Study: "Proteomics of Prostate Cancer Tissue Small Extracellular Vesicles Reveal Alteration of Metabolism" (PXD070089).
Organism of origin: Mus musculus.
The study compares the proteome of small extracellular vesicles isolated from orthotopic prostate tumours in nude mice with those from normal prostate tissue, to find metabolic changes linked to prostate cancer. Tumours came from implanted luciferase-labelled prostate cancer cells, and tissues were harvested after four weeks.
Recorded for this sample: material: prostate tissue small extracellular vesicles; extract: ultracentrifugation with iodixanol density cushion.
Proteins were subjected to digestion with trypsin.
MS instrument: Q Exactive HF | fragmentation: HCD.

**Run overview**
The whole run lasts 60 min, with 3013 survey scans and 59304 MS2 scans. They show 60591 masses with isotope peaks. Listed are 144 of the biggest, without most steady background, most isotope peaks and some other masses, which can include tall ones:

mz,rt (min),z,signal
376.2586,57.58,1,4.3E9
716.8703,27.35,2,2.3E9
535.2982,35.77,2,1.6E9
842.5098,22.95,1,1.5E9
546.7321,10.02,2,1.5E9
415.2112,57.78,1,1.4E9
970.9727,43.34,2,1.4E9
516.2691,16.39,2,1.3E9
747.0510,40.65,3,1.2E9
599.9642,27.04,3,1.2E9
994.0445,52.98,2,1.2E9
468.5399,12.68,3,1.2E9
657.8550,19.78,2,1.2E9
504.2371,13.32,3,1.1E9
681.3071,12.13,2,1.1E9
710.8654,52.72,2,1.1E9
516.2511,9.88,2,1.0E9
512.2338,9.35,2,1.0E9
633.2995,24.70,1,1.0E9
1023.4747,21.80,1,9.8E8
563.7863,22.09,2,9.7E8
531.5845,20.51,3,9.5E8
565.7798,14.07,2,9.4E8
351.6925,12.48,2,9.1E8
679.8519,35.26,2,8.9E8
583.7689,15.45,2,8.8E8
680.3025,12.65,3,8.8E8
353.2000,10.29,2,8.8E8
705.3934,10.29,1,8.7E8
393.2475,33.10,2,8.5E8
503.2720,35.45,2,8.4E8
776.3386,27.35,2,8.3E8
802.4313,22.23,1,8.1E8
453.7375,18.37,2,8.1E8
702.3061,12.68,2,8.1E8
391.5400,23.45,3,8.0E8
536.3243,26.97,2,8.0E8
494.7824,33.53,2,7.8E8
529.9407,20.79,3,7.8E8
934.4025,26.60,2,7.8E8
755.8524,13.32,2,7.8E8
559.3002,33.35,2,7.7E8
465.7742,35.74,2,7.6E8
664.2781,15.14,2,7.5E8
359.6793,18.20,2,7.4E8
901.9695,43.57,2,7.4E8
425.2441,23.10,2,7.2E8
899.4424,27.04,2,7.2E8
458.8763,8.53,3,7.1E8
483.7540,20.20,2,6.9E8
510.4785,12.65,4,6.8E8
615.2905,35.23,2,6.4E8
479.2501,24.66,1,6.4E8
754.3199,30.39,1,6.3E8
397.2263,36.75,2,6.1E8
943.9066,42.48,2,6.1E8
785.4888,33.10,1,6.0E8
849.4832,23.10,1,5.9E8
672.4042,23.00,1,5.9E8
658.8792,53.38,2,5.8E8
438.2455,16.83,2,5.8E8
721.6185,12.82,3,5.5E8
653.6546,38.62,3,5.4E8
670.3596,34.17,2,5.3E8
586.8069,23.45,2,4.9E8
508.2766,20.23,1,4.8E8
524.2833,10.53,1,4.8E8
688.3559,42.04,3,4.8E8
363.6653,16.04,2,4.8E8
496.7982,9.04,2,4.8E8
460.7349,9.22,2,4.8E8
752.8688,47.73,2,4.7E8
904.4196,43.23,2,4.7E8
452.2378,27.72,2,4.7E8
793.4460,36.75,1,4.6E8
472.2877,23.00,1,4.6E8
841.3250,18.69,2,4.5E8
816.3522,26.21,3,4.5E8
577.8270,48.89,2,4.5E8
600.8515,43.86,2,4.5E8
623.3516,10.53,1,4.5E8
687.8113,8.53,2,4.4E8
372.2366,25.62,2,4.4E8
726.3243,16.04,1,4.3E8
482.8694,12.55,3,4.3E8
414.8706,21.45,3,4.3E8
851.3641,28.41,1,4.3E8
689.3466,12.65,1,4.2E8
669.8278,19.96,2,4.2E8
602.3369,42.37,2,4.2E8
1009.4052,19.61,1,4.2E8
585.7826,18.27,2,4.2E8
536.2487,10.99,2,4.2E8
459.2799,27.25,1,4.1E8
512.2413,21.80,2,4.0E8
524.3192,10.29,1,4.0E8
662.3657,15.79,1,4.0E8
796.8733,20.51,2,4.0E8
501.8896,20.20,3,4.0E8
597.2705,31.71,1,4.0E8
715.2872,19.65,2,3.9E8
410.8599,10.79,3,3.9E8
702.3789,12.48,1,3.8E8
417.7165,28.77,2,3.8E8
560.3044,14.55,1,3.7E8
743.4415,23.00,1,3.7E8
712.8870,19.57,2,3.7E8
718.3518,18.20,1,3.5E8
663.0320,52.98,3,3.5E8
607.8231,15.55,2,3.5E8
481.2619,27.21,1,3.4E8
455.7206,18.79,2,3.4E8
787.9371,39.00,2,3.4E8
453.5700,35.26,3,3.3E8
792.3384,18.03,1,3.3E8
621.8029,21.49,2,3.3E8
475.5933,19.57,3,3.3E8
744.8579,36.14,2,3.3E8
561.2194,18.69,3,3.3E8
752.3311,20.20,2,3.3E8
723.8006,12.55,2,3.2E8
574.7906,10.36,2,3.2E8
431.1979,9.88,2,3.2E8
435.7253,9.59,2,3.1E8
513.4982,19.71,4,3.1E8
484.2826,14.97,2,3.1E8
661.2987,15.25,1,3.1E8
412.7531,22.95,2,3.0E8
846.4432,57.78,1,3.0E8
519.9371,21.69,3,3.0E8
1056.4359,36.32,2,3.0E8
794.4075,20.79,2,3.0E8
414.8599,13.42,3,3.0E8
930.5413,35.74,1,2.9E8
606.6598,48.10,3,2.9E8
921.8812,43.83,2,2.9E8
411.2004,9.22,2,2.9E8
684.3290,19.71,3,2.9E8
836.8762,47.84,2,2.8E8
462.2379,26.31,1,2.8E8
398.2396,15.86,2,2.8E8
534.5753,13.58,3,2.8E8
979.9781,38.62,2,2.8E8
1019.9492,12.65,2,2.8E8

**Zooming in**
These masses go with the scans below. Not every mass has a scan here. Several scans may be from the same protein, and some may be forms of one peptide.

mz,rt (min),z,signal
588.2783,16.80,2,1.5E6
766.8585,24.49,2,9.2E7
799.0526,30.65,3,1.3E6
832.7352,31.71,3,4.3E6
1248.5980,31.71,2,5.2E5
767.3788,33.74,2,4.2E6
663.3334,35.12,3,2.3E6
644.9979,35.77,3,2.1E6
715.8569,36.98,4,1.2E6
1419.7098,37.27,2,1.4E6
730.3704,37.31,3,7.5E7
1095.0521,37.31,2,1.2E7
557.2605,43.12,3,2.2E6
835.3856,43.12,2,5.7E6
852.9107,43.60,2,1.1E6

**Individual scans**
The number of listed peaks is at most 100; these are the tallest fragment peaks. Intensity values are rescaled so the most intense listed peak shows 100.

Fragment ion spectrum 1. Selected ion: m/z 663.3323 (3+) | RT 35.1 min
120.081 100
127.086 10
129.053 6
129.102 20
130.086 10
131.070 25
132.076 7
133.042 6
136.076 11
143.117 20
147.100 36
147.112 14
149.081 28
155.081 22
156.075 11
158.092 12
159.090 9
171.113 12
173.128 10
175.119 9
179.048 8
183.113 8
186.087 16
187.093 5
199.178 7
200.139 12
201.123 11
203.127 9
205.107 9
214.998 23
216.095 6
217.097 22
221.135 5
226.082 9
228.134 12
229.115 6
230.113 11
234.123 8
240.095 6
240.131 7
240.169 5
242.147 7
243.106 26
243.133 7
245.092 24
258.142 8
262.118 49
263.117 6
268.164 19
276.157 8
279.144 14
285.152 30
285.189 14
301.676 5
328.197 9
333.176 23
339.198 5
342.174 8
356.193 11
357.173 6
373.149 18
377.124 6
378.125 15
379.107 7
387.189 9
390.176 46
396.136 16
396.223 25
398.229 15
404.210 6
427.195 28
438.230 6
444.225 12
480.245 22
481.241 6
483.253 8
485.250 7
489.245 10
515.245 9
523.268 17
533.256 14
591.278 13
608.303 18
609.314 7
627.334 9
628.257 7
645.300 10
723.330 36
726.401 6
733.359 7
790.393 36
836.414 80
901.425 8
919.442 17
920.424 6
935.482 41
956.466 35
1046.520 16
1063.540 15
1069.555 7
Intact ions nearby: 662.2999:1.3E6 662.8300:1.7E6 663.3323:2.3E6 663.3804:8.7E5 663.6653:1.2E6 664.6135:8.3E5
What each peak is:
- y1-H2O, 129.102
- y1-NH3, 130.086
- y1, 147.112
- y2-H2O, 258.142
- y2, 276.157
- y3-NH3, 387.189
- y3, 404.210
- y4-H2O, 515.245
- y4, 533.256
- b10-NH3^2, 591.278
- b5, 627.334
- b6, 726.401
- y6, 733.359
- y7, 790.393
- y8-H2O, 901.425
- y8, 919.442
- b8, 956.466
- b9, 1069.555
Possible peptides:
  KLEQQVDDLEGSLEQEK | 90%

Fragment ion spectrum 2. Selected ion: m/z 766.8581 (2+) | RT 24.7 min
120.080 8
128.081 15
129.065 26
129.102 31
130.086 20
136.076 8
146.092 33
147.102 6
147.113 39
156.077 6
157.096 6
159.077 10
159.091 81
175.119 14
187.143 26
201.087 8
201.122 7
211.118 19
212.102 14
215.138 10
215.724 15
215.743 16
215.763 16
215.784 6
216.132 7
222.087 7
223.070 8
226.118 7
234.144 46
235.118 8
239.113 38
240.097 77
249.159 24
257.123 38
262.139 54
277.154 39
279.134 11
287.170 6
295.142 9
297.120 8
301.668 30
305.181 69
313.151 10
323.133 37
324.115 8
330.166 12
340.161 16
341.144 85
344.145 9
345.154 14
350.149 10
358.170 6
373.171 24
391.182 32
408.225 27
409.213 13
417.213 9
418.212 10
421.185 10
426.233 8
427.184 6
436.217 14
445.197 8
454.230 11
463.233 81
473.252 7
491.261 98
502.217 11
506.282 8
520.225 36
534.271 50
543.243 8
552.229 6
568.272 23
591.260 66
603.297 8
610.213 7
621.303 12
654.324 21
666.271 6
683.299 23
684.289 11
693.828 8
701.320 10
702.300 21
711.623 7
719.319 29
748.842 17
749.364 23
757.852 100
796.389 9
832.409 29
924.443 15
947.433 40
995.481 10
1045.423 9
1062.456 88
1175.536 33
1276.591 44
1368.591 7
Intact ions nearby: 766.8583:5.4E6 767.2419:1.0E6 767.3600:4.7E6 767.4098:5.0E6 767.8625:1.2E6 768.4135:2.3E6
What each peak is:
- y1-H2O, 129.102
- y1-NH3, 130.086
- y1, 147.113
- int(TL-CO), 187.143
- int(AE), 201.087
- int(TL), 215.138
- b2-H2O, 239.113
- b2-NH3, 240.097
- b2, 257.123
- y2, 262.139
- int(TLD), 330.166
- b3-H2O, 340.161
- b3-NH3, 341.144
- int(LDD), 344.145
- b3, 358.170
- y3-H2O, 373.171
- y3, 391.182
- b4-NH3, 454.230
- y4-H2O, 502.217
- y4, 520.225
- b5-H2O, 568.272
- y5, 591.260
- b6-H2O, 683.299
- b6-NH3, 684.289
- y12-H2O^2, 693.828
- y6-NH3, 702.300
- y6, 719.319
- precursor-H2O^2, 757.852
- b7-H2O, 796.389
- y7, 832.409
- b8-H2O, 924.443
- y8, 947.433
- b9-H2O, 995.481
- y9-NH3, 1045.423
- y9, 1062.456
- y10, 1175.536
- y11, 1276.591
- b12-H2O, 1368.591
Possible peptides:
  QQTLDDLQAEEDK | 99%

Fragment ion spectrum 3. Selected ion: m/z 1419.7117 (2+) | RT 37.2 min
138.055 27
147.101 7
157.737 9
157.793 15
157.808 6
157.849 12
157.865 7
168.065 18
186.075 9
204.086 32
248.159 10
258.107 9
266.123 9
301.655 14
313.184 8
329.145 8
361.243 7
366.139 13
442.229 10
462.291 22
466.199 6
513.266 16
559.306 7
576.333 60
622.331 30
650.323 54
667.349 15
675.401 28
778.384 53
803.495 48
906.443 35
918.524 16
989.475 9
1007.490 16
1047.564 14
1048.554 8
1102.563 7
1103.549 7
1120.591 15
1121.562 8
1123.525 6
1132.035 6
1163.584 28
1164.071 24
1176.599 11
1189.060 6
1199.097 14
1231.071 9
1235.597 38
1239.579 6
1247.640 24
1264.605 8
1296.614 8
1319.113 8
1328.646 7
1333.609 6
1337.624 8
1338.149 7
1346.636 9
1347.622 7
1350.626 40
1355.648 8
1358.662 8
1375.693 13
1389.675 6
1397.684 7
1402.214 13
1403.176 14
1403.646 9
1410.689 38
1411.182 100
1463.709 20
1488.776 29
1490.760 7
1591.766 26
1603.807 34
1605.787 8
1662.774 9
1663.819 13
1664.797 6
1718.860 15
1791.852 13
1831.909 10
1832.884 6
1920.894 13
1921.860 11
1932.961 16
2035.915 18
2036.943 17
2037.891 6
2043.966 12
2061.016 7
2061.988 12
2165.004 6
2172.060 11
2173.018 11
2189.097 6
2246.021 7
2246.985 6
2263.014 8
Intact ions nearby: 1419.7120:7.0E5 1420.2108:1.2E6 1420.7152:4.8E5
What each peak is:
- y2, 248.159
- int(QE), 258.107
- int(HQ), 266.123
- b3, 313.184
- int(QEA), 329.145
- y3, 361.243
- b4, 442.229
- y4, 462.291
- int(QEAH), 466.199
- b5, 513.266
- y5-NH3, 559.306
- y5, 576.333
- a6, 622.331
- b6, 650.323
- y6, 675.401
- b7, 778.384
- y7, 803.495
- b8, 906.443
- y8, 918.524
- b9-H2O, 989.475
- b9, 1007.490
- y9, 1047.564
- b10-H2O, 1102.563
- b10-NH3, 1103.549
- b10, 1120.591
- b20-NH3^2, 1123.525
- b20^2, 1132.035
- y20^2, 1163.584
- y10, 1176.599
- b21^2, 1189.060
- y21^2, 1199.097
- b22-NH3^2, 1231.071
- b11, 1235.597
- b22^2, 1239.579
- y11, 1247.640
- y23-NH3^2, 1319.113
- b12-NH3, 1333.609
- b24-NH3^2, 1338.149
- b24^2, 1346.636
- b12, 1350.626
- y12-NH3, 1358.662
- y12, 1375.693
- precursor-H2O^2, 1410.689
- precursor-NH3^2, 1411.182
- b13, 1463.709
- y13, 1488.776
- b14, 1591.766
- y14, 1603.807
- y15, 1718.860
- b16, 1791.852
- y16, 1831.909
- b17, 1920.894
- y17, 1932.961
- b18, 2035.915
- y18, 2061.016
- y19-NH3, 2172.060
- y19, 2189.097
- b20-NH3, 2246.021
Possible peptides:
  ALQEAHQQTLDDLQAEEDKVNTLTK | 99%

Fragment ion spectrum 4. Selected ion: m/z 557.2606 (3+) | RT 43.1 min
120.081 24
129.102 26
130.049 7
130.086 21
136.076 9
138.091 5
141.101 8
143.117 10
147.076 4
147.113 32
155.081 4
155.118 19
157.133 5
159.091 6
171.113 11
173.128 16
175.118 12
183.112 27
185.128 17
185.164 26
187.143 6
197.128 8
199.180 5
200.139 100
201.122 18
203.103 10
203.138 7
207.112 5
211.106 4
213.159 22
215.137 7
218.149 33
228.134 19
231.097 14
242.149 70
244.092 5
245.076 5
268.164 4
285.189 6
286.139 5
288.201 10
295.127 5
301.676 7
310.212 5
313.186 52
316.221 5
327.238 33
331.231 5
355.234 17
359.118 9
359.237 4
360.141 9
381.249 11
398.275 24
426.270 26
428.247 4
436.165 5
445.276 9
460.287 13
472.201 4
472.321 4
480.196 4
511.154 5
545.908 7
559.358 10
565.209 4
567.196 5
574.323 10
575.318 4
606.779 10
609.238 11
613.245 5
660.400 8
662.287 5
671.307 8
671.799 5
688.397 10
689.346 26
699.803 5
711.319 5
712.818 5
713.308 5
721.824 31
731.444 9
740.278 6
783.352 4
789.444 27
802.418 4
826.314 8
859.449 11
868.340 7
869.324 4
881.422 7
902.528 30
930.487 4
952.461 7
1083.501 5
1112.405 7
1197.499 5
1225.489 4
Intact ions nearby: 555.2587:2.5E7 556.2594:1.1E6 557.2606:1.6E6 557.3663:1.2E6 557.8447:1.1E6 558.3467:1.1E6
What each peak is:
- y1-H2O, 129.102
- y1-NH3, 130.086
- y1, 147.113
- a2, 200.139
- y2-NH3, 201.122
- b2-NH3, 211.106
- y2, 218.149
- b2, 228.134
- int(AGL), 242.149
- int(GLD), 286.139
- y3, 331.231
- int(DEN), 359.118
- y4-NH3, 428.247
- y4, 445.276
- int(LDEN), 472.201
- y5, 574.323
- y11^2, 606.779
- b5, 609.238
- y12-H2O^2, 662.287
- y12^2, 671.307
- y6, 689.346
- y13-H2O^2, 712.818
- y13-NH3^2, 713.308
- y13^2, 721.824
- b6, 740.278
- y7, 802.418
- y8, 859.449
- b8, 868.340
- y9, 930.487
- a11, 1197.499
- b11, 1225.489
Possible peptides:
  NLTEEMAGLDENIAK plus a sodium ion in place of a proton (+21.982 Da), site not determined | 90%

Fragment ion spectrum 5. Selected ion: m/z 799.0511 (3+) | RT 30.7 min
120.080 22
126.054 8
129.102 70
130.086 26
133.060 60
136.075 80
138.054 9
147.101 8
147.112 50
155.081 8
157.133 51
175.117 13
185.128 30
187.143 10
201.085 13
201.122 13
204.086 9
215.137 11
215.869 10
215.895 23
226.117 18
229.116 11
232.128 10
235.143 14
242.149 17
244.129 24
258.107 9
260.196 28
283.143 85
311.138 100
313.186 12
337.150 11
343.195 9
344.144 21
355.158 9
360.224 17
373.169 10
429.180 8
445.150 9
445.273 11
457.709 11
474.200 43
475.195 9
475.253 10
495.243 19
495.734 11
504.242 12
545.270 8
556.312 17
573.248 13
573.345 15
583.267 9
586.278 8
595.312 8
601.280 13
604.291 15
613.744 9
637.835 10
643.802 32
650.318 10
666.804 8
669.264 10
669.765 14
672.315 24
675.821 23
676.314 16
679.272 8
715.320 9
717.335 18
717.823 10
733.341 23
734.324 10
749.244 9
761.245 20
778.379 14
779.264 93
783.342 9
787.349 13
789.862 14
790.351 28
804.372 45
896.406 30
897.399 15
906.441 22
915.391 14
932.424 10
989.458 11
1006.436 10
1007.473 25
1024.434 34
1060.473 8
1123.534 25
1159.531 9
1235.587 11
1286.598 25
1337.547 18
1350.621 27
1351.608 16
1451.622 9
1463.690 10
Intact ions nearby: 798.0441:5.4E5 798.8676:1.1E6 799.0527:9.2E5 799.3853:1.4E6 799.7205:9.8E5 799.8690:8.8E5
Compared with scan 3, the neutral mass is about 443.28 Da lighter. Shared peaks include that scan's b3, b6, b7, b8, b9, b11, b12 and b13. Moved by the same mass: that scan's y5 to 133.060 (y1 here), y6 to 232.128 (y2 here), y7 to 360.224 (y3 here), y8 to 475.253 (y4 here), y9 to 604.291 (y5 here).
What each peak is:
- y1, 133.060
- a2, 157.133
- b2, 185.128
- y2, 232.128
- b3, 313.186
- y3-NH3, 343.195
- int(LDD), 344.144
- int(EDK-H2O), 355.158
- y3, 360.224
- int(EDK), 373.169
- y8-H2O^2, 457.709
- y4, 475.253
- b9-H2O^2, 495.243
- b9-NH3^2, 495.734
- b9^2, 504.242
- y5-H2O, 586.278
- y5, 604.291
- b6, 650.318
- b12-H2O^2, 666.804
- b12^2, 675.821
- y6-H2O, 715.320
- y6, 733.341
- b7, 778.379
- y7-NH3, 787.349
- y7, 804.372
- b8, 906.441
- y8-NH3, 915.391
- y8, 932.424
- b9, 1007.473
- b20-NH3^2, 1123.534
- b11, 1235.587
- b12, 1350.621
- b13, 1463.690
Possible peptides:
  ALQEAHQQTLDDLQAEEDKVN | 99%

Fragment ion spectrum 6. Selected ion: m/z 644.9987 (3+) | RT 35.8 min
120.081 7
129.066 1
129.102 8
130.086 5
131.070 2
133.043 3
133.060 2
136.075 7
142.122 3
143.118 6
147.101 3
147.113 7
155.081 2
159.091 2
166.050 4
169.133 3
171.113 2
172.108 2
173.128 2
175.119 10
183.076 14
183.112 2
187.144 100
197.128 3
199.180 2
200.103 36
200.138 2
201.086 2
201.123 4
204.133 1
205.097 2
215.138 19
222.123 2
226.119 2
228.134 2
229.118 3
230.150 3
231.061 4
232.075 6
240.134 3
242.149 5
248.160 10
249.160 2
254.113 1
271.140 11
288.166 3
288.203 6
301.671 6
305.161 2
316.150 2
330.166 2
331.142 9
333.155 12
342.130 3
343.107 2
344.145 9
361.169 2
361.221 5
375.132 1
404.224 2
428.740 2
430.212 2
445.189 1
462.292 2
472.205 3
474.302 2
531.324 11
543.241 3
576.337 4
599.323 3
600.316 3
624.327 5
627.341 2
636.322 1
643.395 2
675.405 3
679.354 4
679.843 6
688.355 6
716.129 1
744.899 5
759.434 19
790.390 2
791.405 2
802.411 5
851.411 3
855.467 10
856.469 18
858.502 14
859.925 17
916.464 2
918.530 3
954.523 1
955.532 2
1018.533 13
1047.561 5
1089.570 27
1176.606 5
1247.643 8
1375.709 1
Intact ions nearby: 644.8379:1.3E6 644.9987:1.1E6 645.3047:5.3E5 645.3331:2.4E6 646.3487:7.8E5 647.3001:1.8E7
Relative to scan 3, the neutral mass is about 905.43 Da lighter. Shared peaks include that scan's y4, y5, y6, y8, y9, y10, y11 and y12. Shifted by that mass: scan 3's b11 to 330.166 (b3 here), b12 to 445.189 (b4 here).
What each peak is:
- y1-H2O, 129.102
- y1-NH3, 130.086
- y1, 147.113
- a2, 187.144
- b2-H2O, 197.128
- b2, 215.138
- y2-H2O, 230.150
- y2, 248.160
- b3, 330.166
- int(LDD), 344.145
- b4, 445.189
- y4, 462.292
- int(DDLQ), 472.205
- y5, 576.337
- y11^2, 624.327
- y6, 675.405
- y12-H2O^2, 679.354
- y12-NH3^2, 679.843
- y12^2, 688.355
- y13^2, 744.899
- y14^2, 802.411
- y15-NH3^2, 851.411
- y15^2, 859.925
- y16^2, 916.464
- y8, 918.530
- y9, 1047.561
- y10, 1176.606
- y11, 1247.643
- y12, 1375.709
Possible peptides:
  TLDDLQAEEDKVNTLTK | 99%

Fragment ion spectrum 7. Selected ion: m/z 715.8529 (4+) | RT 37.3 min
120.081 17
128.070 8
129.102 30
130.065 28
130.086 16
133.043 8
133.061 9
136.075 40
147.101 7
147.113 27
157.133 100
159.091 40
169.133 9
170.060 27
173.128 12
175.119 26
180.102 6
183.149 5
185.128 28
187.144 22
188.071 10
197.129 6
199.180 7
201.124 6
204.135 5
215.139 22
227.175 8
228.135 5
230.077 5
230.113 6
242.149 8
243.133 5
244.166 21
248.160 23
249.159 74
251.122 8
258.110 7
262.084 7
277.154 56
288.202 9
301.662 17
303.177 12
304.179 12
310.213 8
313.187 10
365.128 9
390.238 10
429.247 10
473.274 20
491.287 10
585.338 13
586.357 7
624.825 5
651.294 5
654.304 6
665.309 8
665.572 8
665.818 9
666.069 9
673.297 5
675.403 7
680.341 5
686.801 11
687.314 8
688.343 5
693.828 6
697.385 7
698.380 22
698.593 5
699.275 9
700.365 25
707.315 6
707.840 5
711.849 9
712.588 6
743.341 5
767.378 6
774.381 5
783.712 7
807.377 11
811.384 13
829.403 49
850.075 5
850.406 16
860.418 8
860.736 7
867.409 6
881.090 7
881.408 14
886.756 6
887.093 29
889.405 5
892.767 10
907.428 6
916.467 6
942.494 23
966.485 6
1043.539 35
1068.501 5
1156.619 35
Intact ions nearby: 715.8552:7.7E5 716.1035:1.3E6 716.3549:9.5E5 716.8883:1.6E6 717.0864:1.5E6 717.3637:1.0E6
What each peak is:
- y1-H2O, 129.102
- y1-NH3, 130.086
- y1, 147.113
- a2, 157.133
- b2, 185.128
- y2, 248.160
- b3, 313.187
- y6, 675.403
- b12^2, 686.801
- b14^2, 807.377
- y22^3, 850.075
- y23^3, 892.767
- y16^2, 916.467
Possible peptides:
  ALQEAHQQTLDDLQAEEDKVNTLTK with a sodium ion in place of a proton (+21.982 Da) (unlocalised) | 40%

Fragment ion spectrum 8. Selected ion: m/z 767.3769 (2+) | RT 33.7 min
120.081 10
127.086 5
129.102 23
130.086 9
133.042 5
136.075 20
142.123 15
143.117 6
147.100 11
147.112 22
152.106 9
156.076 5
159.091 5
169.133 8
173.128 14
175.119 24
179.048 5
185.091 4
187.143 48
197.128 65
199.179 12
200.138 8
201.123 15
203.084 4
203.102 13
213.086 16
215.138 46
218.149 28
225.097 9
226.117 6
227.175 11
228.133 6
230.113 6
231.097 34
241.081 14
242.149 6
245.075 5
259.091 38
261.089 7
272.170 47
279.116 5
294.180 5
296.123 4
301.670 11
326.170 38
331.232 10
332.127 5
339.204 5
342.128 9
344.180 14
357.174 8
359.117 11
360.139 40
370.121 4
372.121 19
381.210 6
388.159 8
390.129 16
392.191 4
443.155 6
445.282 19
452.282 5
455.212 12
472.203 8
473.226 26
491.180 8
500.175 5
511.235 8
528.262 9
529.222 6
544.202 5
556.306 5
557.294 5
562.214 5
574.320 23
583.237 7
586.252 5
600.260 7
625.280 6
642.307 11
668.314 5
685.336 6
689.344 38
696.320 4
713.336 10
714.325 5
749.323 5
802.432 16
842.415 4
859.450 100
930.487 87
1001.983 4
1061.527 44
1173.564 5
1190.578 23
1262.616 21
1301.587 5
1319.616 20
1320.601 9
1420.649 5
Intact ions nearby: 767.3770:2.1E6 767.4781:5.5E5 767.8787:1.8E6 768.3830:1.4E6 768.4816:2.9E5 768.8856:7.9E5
Compared with scan 4, the neutral mass is about 136.02 Da lighter. Recurring here: that scan's y2, y3, y4, y5, y6, y7, y8 and y9. Moved by the same mass: scan 4's b5 to 473.226 (b4 here).
What each peak is:
- y1-H2O, 129.102
- y1-NH3, 130.086
- y1, 147.112
- a2, 187.143
- b2-H2O, 197.128
- y2-H2O, 200.138
- y2-NH3, 201.123
- int(MA), 203.084
- int(TE-CO), 203.102
- int(TE-H2O), 213.086
- b2, 215.138
- y2, 218.149
- int(NI), 228.133
- int(TE), 231.097
- int(EE-H2O), 241.081
- int(AGL), 242.149
- int(DE), 245.075
- int(EE), 259.091
- int(EM), 261.089
- b3-H2O, 326.170
- y3, 331.232
- int(EMA), 332.127
- int(TEE-H2O), 342.128
- b3, 344.180
- int(ENI), 357.174
- int(DEN), 359.117
- int(TEE), 360.139
- int(EEM-H2O), 372.121
- int(EEM), 390.129
- y4, 445.282
- b4-H2O, 455.212
- int(LDEN), 472.203
- b4, 473.226
- int(TEEM), 491.180
- y5-H2O, 556.306
- y5-NH3, 557.294
- y5, 574.320
- b5-H2O, 586.252
- y6, 689.344
- y7, 802.432
- y8-NH3, 842.415
- y8, 859.450
- y9, 930.487
- y10, 1061.527
- y11, 1190.578
- y12-H2O, 1301.587
- y12, 1319.616
- y13, 1420.649
Possible peptides:
  LTEEMAGLDENIAK | 99%

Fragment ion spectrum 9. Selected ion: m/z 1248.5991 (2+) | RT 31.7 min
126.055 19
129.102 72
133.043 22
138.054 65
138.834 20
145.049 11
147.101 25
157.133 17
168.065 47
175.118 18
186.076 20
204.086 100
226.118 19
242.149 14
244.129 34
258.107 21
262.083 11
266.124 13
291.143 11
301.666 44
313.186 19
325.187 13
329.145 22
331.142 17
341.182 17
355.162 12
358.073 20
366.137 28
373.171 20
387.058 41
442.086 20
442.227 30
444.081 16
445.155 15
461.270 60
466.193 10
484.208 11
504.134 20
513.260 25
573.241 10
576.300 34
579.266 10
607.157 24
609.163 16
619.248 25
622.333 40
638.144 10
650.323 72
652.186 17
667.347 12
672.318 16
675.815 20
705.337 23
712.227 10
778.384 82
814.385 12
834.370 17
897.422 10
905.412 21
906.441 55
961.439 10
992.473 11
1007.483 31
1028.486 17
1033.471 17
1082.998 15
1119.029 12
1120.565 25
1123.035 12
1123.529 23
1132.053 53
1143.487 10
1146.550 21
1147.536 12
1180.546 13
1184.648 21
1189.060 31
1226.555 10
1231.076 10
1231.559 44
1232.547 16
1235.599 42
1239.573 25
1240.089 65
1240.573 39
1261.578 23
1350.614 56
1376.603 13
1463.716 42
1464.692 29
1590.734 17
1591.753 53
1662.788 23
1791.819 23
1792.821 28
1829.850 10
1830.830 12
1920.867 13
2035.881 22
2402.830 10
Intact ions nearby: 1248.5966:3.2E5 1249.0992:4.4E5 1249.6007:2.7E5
Against scan 5, this peptide measures about 101.05 Da heavier. Recurring here: that scan's b6, b7, b8, b9, b11, b12, b12^2 and b13. Shifted by that mass: that scan's y3 to 461.270 (y4 here), y4 to 576.300 (y5 here), y5 to 705.337 (y6 here), y7 to 905.412 (y8 here), y8 to 1033.471 (y9 here).
What each peak is:
- a2, 157.133
- int(LQ), 242.149
- int(DK), 244.129
- int(QE), 258.107
- int(HQ), 266.124
- b3, 313.186
- int(QEA), 329.145
- int(EDK), 373.171
- b4, 442.227
- int(AEED), 445.155
- y4, 461.270
- b5, 513.260
- y5, 576.300
- b6, 650.323
- b12^2, 675.815
- y6, 705.337
- b7, 778.384
- y7, 834.370
- y8, 905.412
- b8, 906.441
- y17^2, 992.473
- b9, 1007.483
- y9, 1033.471
- b10, 1120.565
- b20-H2O^2, 1123.035
- b20-NH3^2, 1123.529
- b20^2, 1132.053
- y10, 1146.550
- y20-H2O^2, 1147.536
- b21-NH3^2, 1180.546
- b21^2, 1189.060
- b11, 1235.599
- precursor-H2O^2, 1239.573
- precursor-NH3^2, 1240.089
- y11, 1261.578
- b12, 1350.614
- y12, 1376.603
- b13, 1463.716
- y14, 1590.734
- b14, 1591.753
- b15, 1662.788
- b16, 1791.819
- b16 isotope, 1792.821
- y16-NH3, 1829.850
- b17, 1920.867
- b18, 2035.881
Possible peptides:
  ALQEAHQQTLDDLQAEEDKVNT | 99%

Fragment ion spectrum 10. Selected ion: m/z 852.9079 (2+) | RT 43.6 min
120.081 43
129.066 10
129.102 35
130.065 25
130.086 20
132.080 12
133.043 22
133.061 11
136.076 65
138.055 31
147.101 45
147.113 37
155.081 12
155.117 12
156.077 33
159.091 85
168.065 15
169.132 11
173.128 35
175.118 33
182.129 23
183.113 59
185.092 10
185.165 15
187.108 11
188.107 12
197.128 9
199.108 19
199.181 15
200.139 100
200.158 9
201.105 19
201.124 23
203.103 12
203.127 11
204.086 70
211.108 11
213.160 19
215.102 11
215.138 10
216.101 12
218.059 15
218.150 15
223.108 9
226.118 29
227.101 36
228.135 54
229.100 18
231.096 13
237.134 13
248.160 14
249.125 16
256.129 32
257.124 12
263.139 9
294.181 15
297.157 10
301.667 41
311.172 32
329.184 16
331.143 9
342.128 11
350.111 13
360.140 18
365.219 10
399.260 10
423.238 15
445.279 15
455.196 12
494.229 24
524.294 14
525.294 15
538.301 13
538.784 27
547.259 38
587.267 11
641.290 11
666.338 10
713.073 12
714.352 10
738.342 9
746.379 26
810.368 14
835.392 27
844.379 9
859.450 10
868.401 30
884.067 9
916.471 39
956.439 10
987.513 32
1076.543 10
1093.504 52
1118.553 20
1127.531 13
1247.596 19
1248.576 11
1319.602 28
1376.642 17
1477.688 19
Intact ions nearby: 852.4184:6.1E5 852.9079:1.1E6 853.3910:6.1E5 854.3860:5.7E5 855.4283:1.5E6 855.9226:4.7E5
What each peak is:
- y1-H2O, 129.102
- y1-NH3, 130.086
- y1, 147.113
- a2, 200.139
- y2-NH3, 201.124
- b2-NH3, 211.108
- y2, 218.150
- b2, 228.135
- b3-H2O, 311.172
- b3, 329.184
- int(TEE-H2O), 342.128
- int(TEE), 360.140
- y4, 445.279
- b5, 587.267
- y6, 746.379
- y7, 859.450
- y8, 916.471
- y9, 987.513
- y10, 1118.553
- y11, 1247.596
- y12, 1376.642
- y13, 1477.688
Possible peptides:
  NLTEEMAGLDE[+57.0215]NIAK | 40%
  NLTEEMAGLD[+57.0215]ENIAK | 35%
The site of the modification is ambiguous.

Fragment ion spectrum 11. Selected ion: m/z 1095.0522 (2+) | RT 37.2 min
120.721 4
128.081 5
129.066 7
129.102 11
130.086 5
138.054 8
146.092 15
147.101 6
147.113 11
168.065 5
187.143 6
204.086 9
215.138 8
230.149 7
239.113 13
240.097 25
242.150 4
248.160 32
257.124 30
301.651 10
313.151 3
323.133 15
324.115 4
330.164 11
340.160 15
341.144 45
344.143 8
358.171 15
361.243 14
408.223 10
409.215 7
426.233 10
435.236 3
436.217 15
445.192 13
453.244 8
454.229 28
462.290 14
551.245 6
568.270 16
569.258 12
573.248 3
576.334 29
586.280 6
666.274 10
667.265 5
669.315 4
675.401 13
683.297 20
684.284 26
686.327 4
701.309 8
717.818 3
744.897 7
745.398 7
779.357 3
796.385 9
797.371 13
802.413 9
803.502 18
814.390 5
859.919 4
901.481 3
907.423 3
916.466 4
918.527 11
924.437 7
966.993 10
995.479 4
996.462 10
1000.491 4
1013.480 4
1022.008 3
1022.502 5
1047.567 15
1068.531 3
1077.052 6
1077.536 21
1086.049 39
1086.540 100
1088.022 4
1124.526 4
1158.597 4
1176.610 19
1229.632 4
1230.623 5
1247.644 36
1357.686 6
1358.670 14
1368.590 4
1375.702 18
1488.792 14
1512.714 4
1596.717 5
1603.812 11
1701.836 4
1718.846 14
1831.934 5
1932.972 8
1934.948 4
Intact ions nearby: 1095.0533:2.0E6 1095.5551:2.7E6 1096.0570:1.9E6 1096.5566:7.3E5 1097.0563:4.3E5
Relative to scan 6, this peptide measures about 256.12 Da heavier. The peaks in common include scan 6's y9, y10, y11, y12, y13^2, y14^2, y15^2 and y16^2. Moved by the same mass: scan 6's b3 to 586.280 (b5 here), b4 to 701.309 (b6 here).
What each peak is:
- y1-H2O, 129.102
- y1-NH3, 130.086
- y1, 147.113
- int(TL-CO), 187.143
- int(TL), 215.138
- y2-H2O, 230.149
- b2-H2O, 239.113
- b2-NH3, 240.097
- int(LQ), 242.150
- y2, 248.160
- b2, 257.124
- int(TLD), 330.164
- b3-H2O, 340.160
- b3-NH3, 341.144
- int(LDD), 344.143
- b3, 358.171
- y3, 361.243
- int(TLDD), 445.192
- b4-H2O, 453.244
- b4-NH3, 454.229
- y4, 462.290
- b5-H2O, 568.270
- b5-NH3, 569.258
- y5, 576.334
- b5, 586.280
- y6, 675.401
- b6-H2O, 683.297
- b6-NH3, 684.284
- b6, 701.309
- y13^2, 744.897
- y13^2 isotope, 745.398
- b7-H2O, 796.385
- b7-NH3, 797.371
- y14^2, 802.413
- y7, 803.502
- b7, 814.390
- y15^2, 859.919
- y16^2, 916.466
- y8, 918.527
- b8-H2O, 924.437
- y17^2, 966.993
- b9-H2O, 995.479
- b9-NH3, 996.462
- b9, 1013.480
- b18^2, 1022.008
- y18-NH3^2, 1022.502
- y9, 1047.567
- precursor-H2O^2, 1086.049
- precursor-NH3^2, 1086.540
- b10-H2O, 1124.526
- y10-H2O, 1158.597
- y10, 1176.610
- y11-H2O, 1229.632
- y11-NH3, 1230.623
- y11, 1247.644
- y12-H2O, 1357.686
- y12-NH3, 1358.670
- b12-H2O, 1368.590
- y12, 1375.702
- y13, 1488.792
- b14-NH3, 1596.717
- y14, 1603.812
- y15-NH3, 1701.836
- y15, 1718.846
- y16, 1831.934
- y17, 1932.972
Possible peptides:
  QQTLDDLQAEEDKVNTLTK | 99%

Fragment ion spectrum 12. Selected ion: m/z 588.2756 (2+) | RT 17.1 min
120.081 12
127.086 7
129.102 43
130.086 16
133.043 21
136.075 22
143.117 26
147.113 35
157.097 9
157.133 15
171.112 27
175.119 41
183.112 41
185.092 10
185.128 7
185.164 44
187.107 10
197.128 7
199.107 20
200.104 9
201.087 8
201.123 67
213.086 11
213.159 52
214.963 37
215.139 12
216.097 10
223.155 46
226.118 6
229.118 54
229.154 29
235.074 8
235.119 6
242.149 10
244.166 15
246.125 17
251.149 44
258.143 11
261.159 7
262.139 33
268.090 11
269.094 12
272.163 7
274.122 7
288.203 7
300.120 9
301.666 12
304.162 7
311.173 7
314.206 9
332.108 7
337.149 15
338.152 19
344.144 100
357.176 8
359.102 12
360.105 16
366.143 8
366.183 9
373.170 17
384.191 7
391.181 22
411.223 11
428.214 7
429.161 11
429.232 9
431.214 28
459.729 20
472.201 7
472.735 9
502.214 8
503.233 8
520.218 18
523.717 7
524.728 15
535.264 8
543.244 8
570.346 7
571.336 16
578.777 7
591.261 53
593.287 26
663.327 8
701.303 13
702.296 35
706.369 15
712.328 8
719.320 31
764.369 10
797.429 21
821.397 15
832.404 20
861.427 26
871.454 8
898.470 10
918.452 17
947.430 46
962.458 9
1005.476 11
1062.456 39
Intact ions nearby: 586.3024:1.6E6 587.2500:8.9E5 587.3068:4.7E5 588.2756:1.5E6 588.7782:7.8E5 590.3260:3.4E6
Compared with scan 2, the neutral mass is about 357.16 Da lighter. The peaks in common include scan 2's y1, y2, y3, y5, y6, y7, y8 and y9.
What each peak is:
- y1-H2O, 129.102
- y1-NH3, 130.086
- y1, 147.113
- a2, 201.123
- b2, 229.118
- y2, 262.139
- b3, 344.144
- int(DLQ), 357.176
- y3-H2O, 373.170
- y3, 391.181
- int(DLQA), 428.214
- int(DDLQ), 472.201
- y4-H2O, 502.214
- y5, 591.261
- y6-H2O, 701.303
- y6-NH3, 702.296
- y6, 719.320
- y7, 832.404
- y8, 947.430
- y9, 1062.456
Possible peptides:
  LDDLQAEEDK | 99%

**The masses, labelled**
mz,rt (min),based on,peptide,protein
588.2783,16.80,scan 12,LDDLQAEEDK,Myh4 (or a close relative)
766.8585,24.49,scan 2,QQTLDDLQAEEDK,Myh4 (or a close relative)
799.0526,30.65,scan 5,ALQEAHQQTLDDLQAEEDKVN,Myh4 (or a close relative)
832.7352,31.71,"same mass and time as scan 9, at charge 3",ALQEAHQQTLDDLQAEEDKVNT,Myh4 (or a close relative)
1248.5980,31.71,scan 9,ALQEAHQQTLDDLQAEEDKVNT,Myh4 (or a close relative)
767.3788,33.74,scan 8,LTEEMAGLDENIAK,Myh4 (or a close relative)
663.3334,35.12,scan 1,KLEQQVDDLEGSLEQEK,Myh4 (or a close relative)
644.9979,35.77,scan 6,TLDDLQAEEDKVNTLTK,Myh4 (or a close relative)
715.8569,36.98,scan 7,"ALQEAHQQTLDDLQAEEDKVNTLTK, carrying a sodium ion in place of a proton (+21.982 Da) at an undetermined site (only a guess)","Myh4 (or a close relative), if the peptide is right"
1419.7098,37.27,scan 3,ALQEAHQQTLDDLQAEEDKVNTLTK,Myh4 (or a close relative)
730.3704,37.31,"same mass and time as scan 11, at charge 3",QQTLDDLQAEEDKVNTLTK,Myh4 (or a close relative)
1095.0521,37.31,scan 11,QQTLDDLQAEEDKVNTLTK,Myh4 (or a close relative)
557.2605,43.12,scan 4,NLTEEMAGLDENIAK with a sodium ion in place of a proton (+21.982 Da); the site is not settled,Myh4 (or a close relative)
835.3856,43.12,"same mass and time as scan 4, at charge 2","NLTEEMAGLDENIAK and a sodium ion in place of a proton (+21.982 Da), position not fixed by the fragments",Myh4 (or a close relative)
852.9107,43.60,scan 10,NLTEEMAGLDE[+57.0215]NIAK (only a guess),"Myh4 (or a close relative), if the peptide is right"

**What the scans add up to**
- Scans 1, 2, 3, 4, 5, 6, 8, 9, 11 and 12: 10 peptides of Myosin-4 (Myh4, Q5SX39). These scans cover residues 981-995, 1002-1026 and 1030-1046 of its 1939 residues. Each could also come from a close relative. Scans 7 and 10 may belong here too.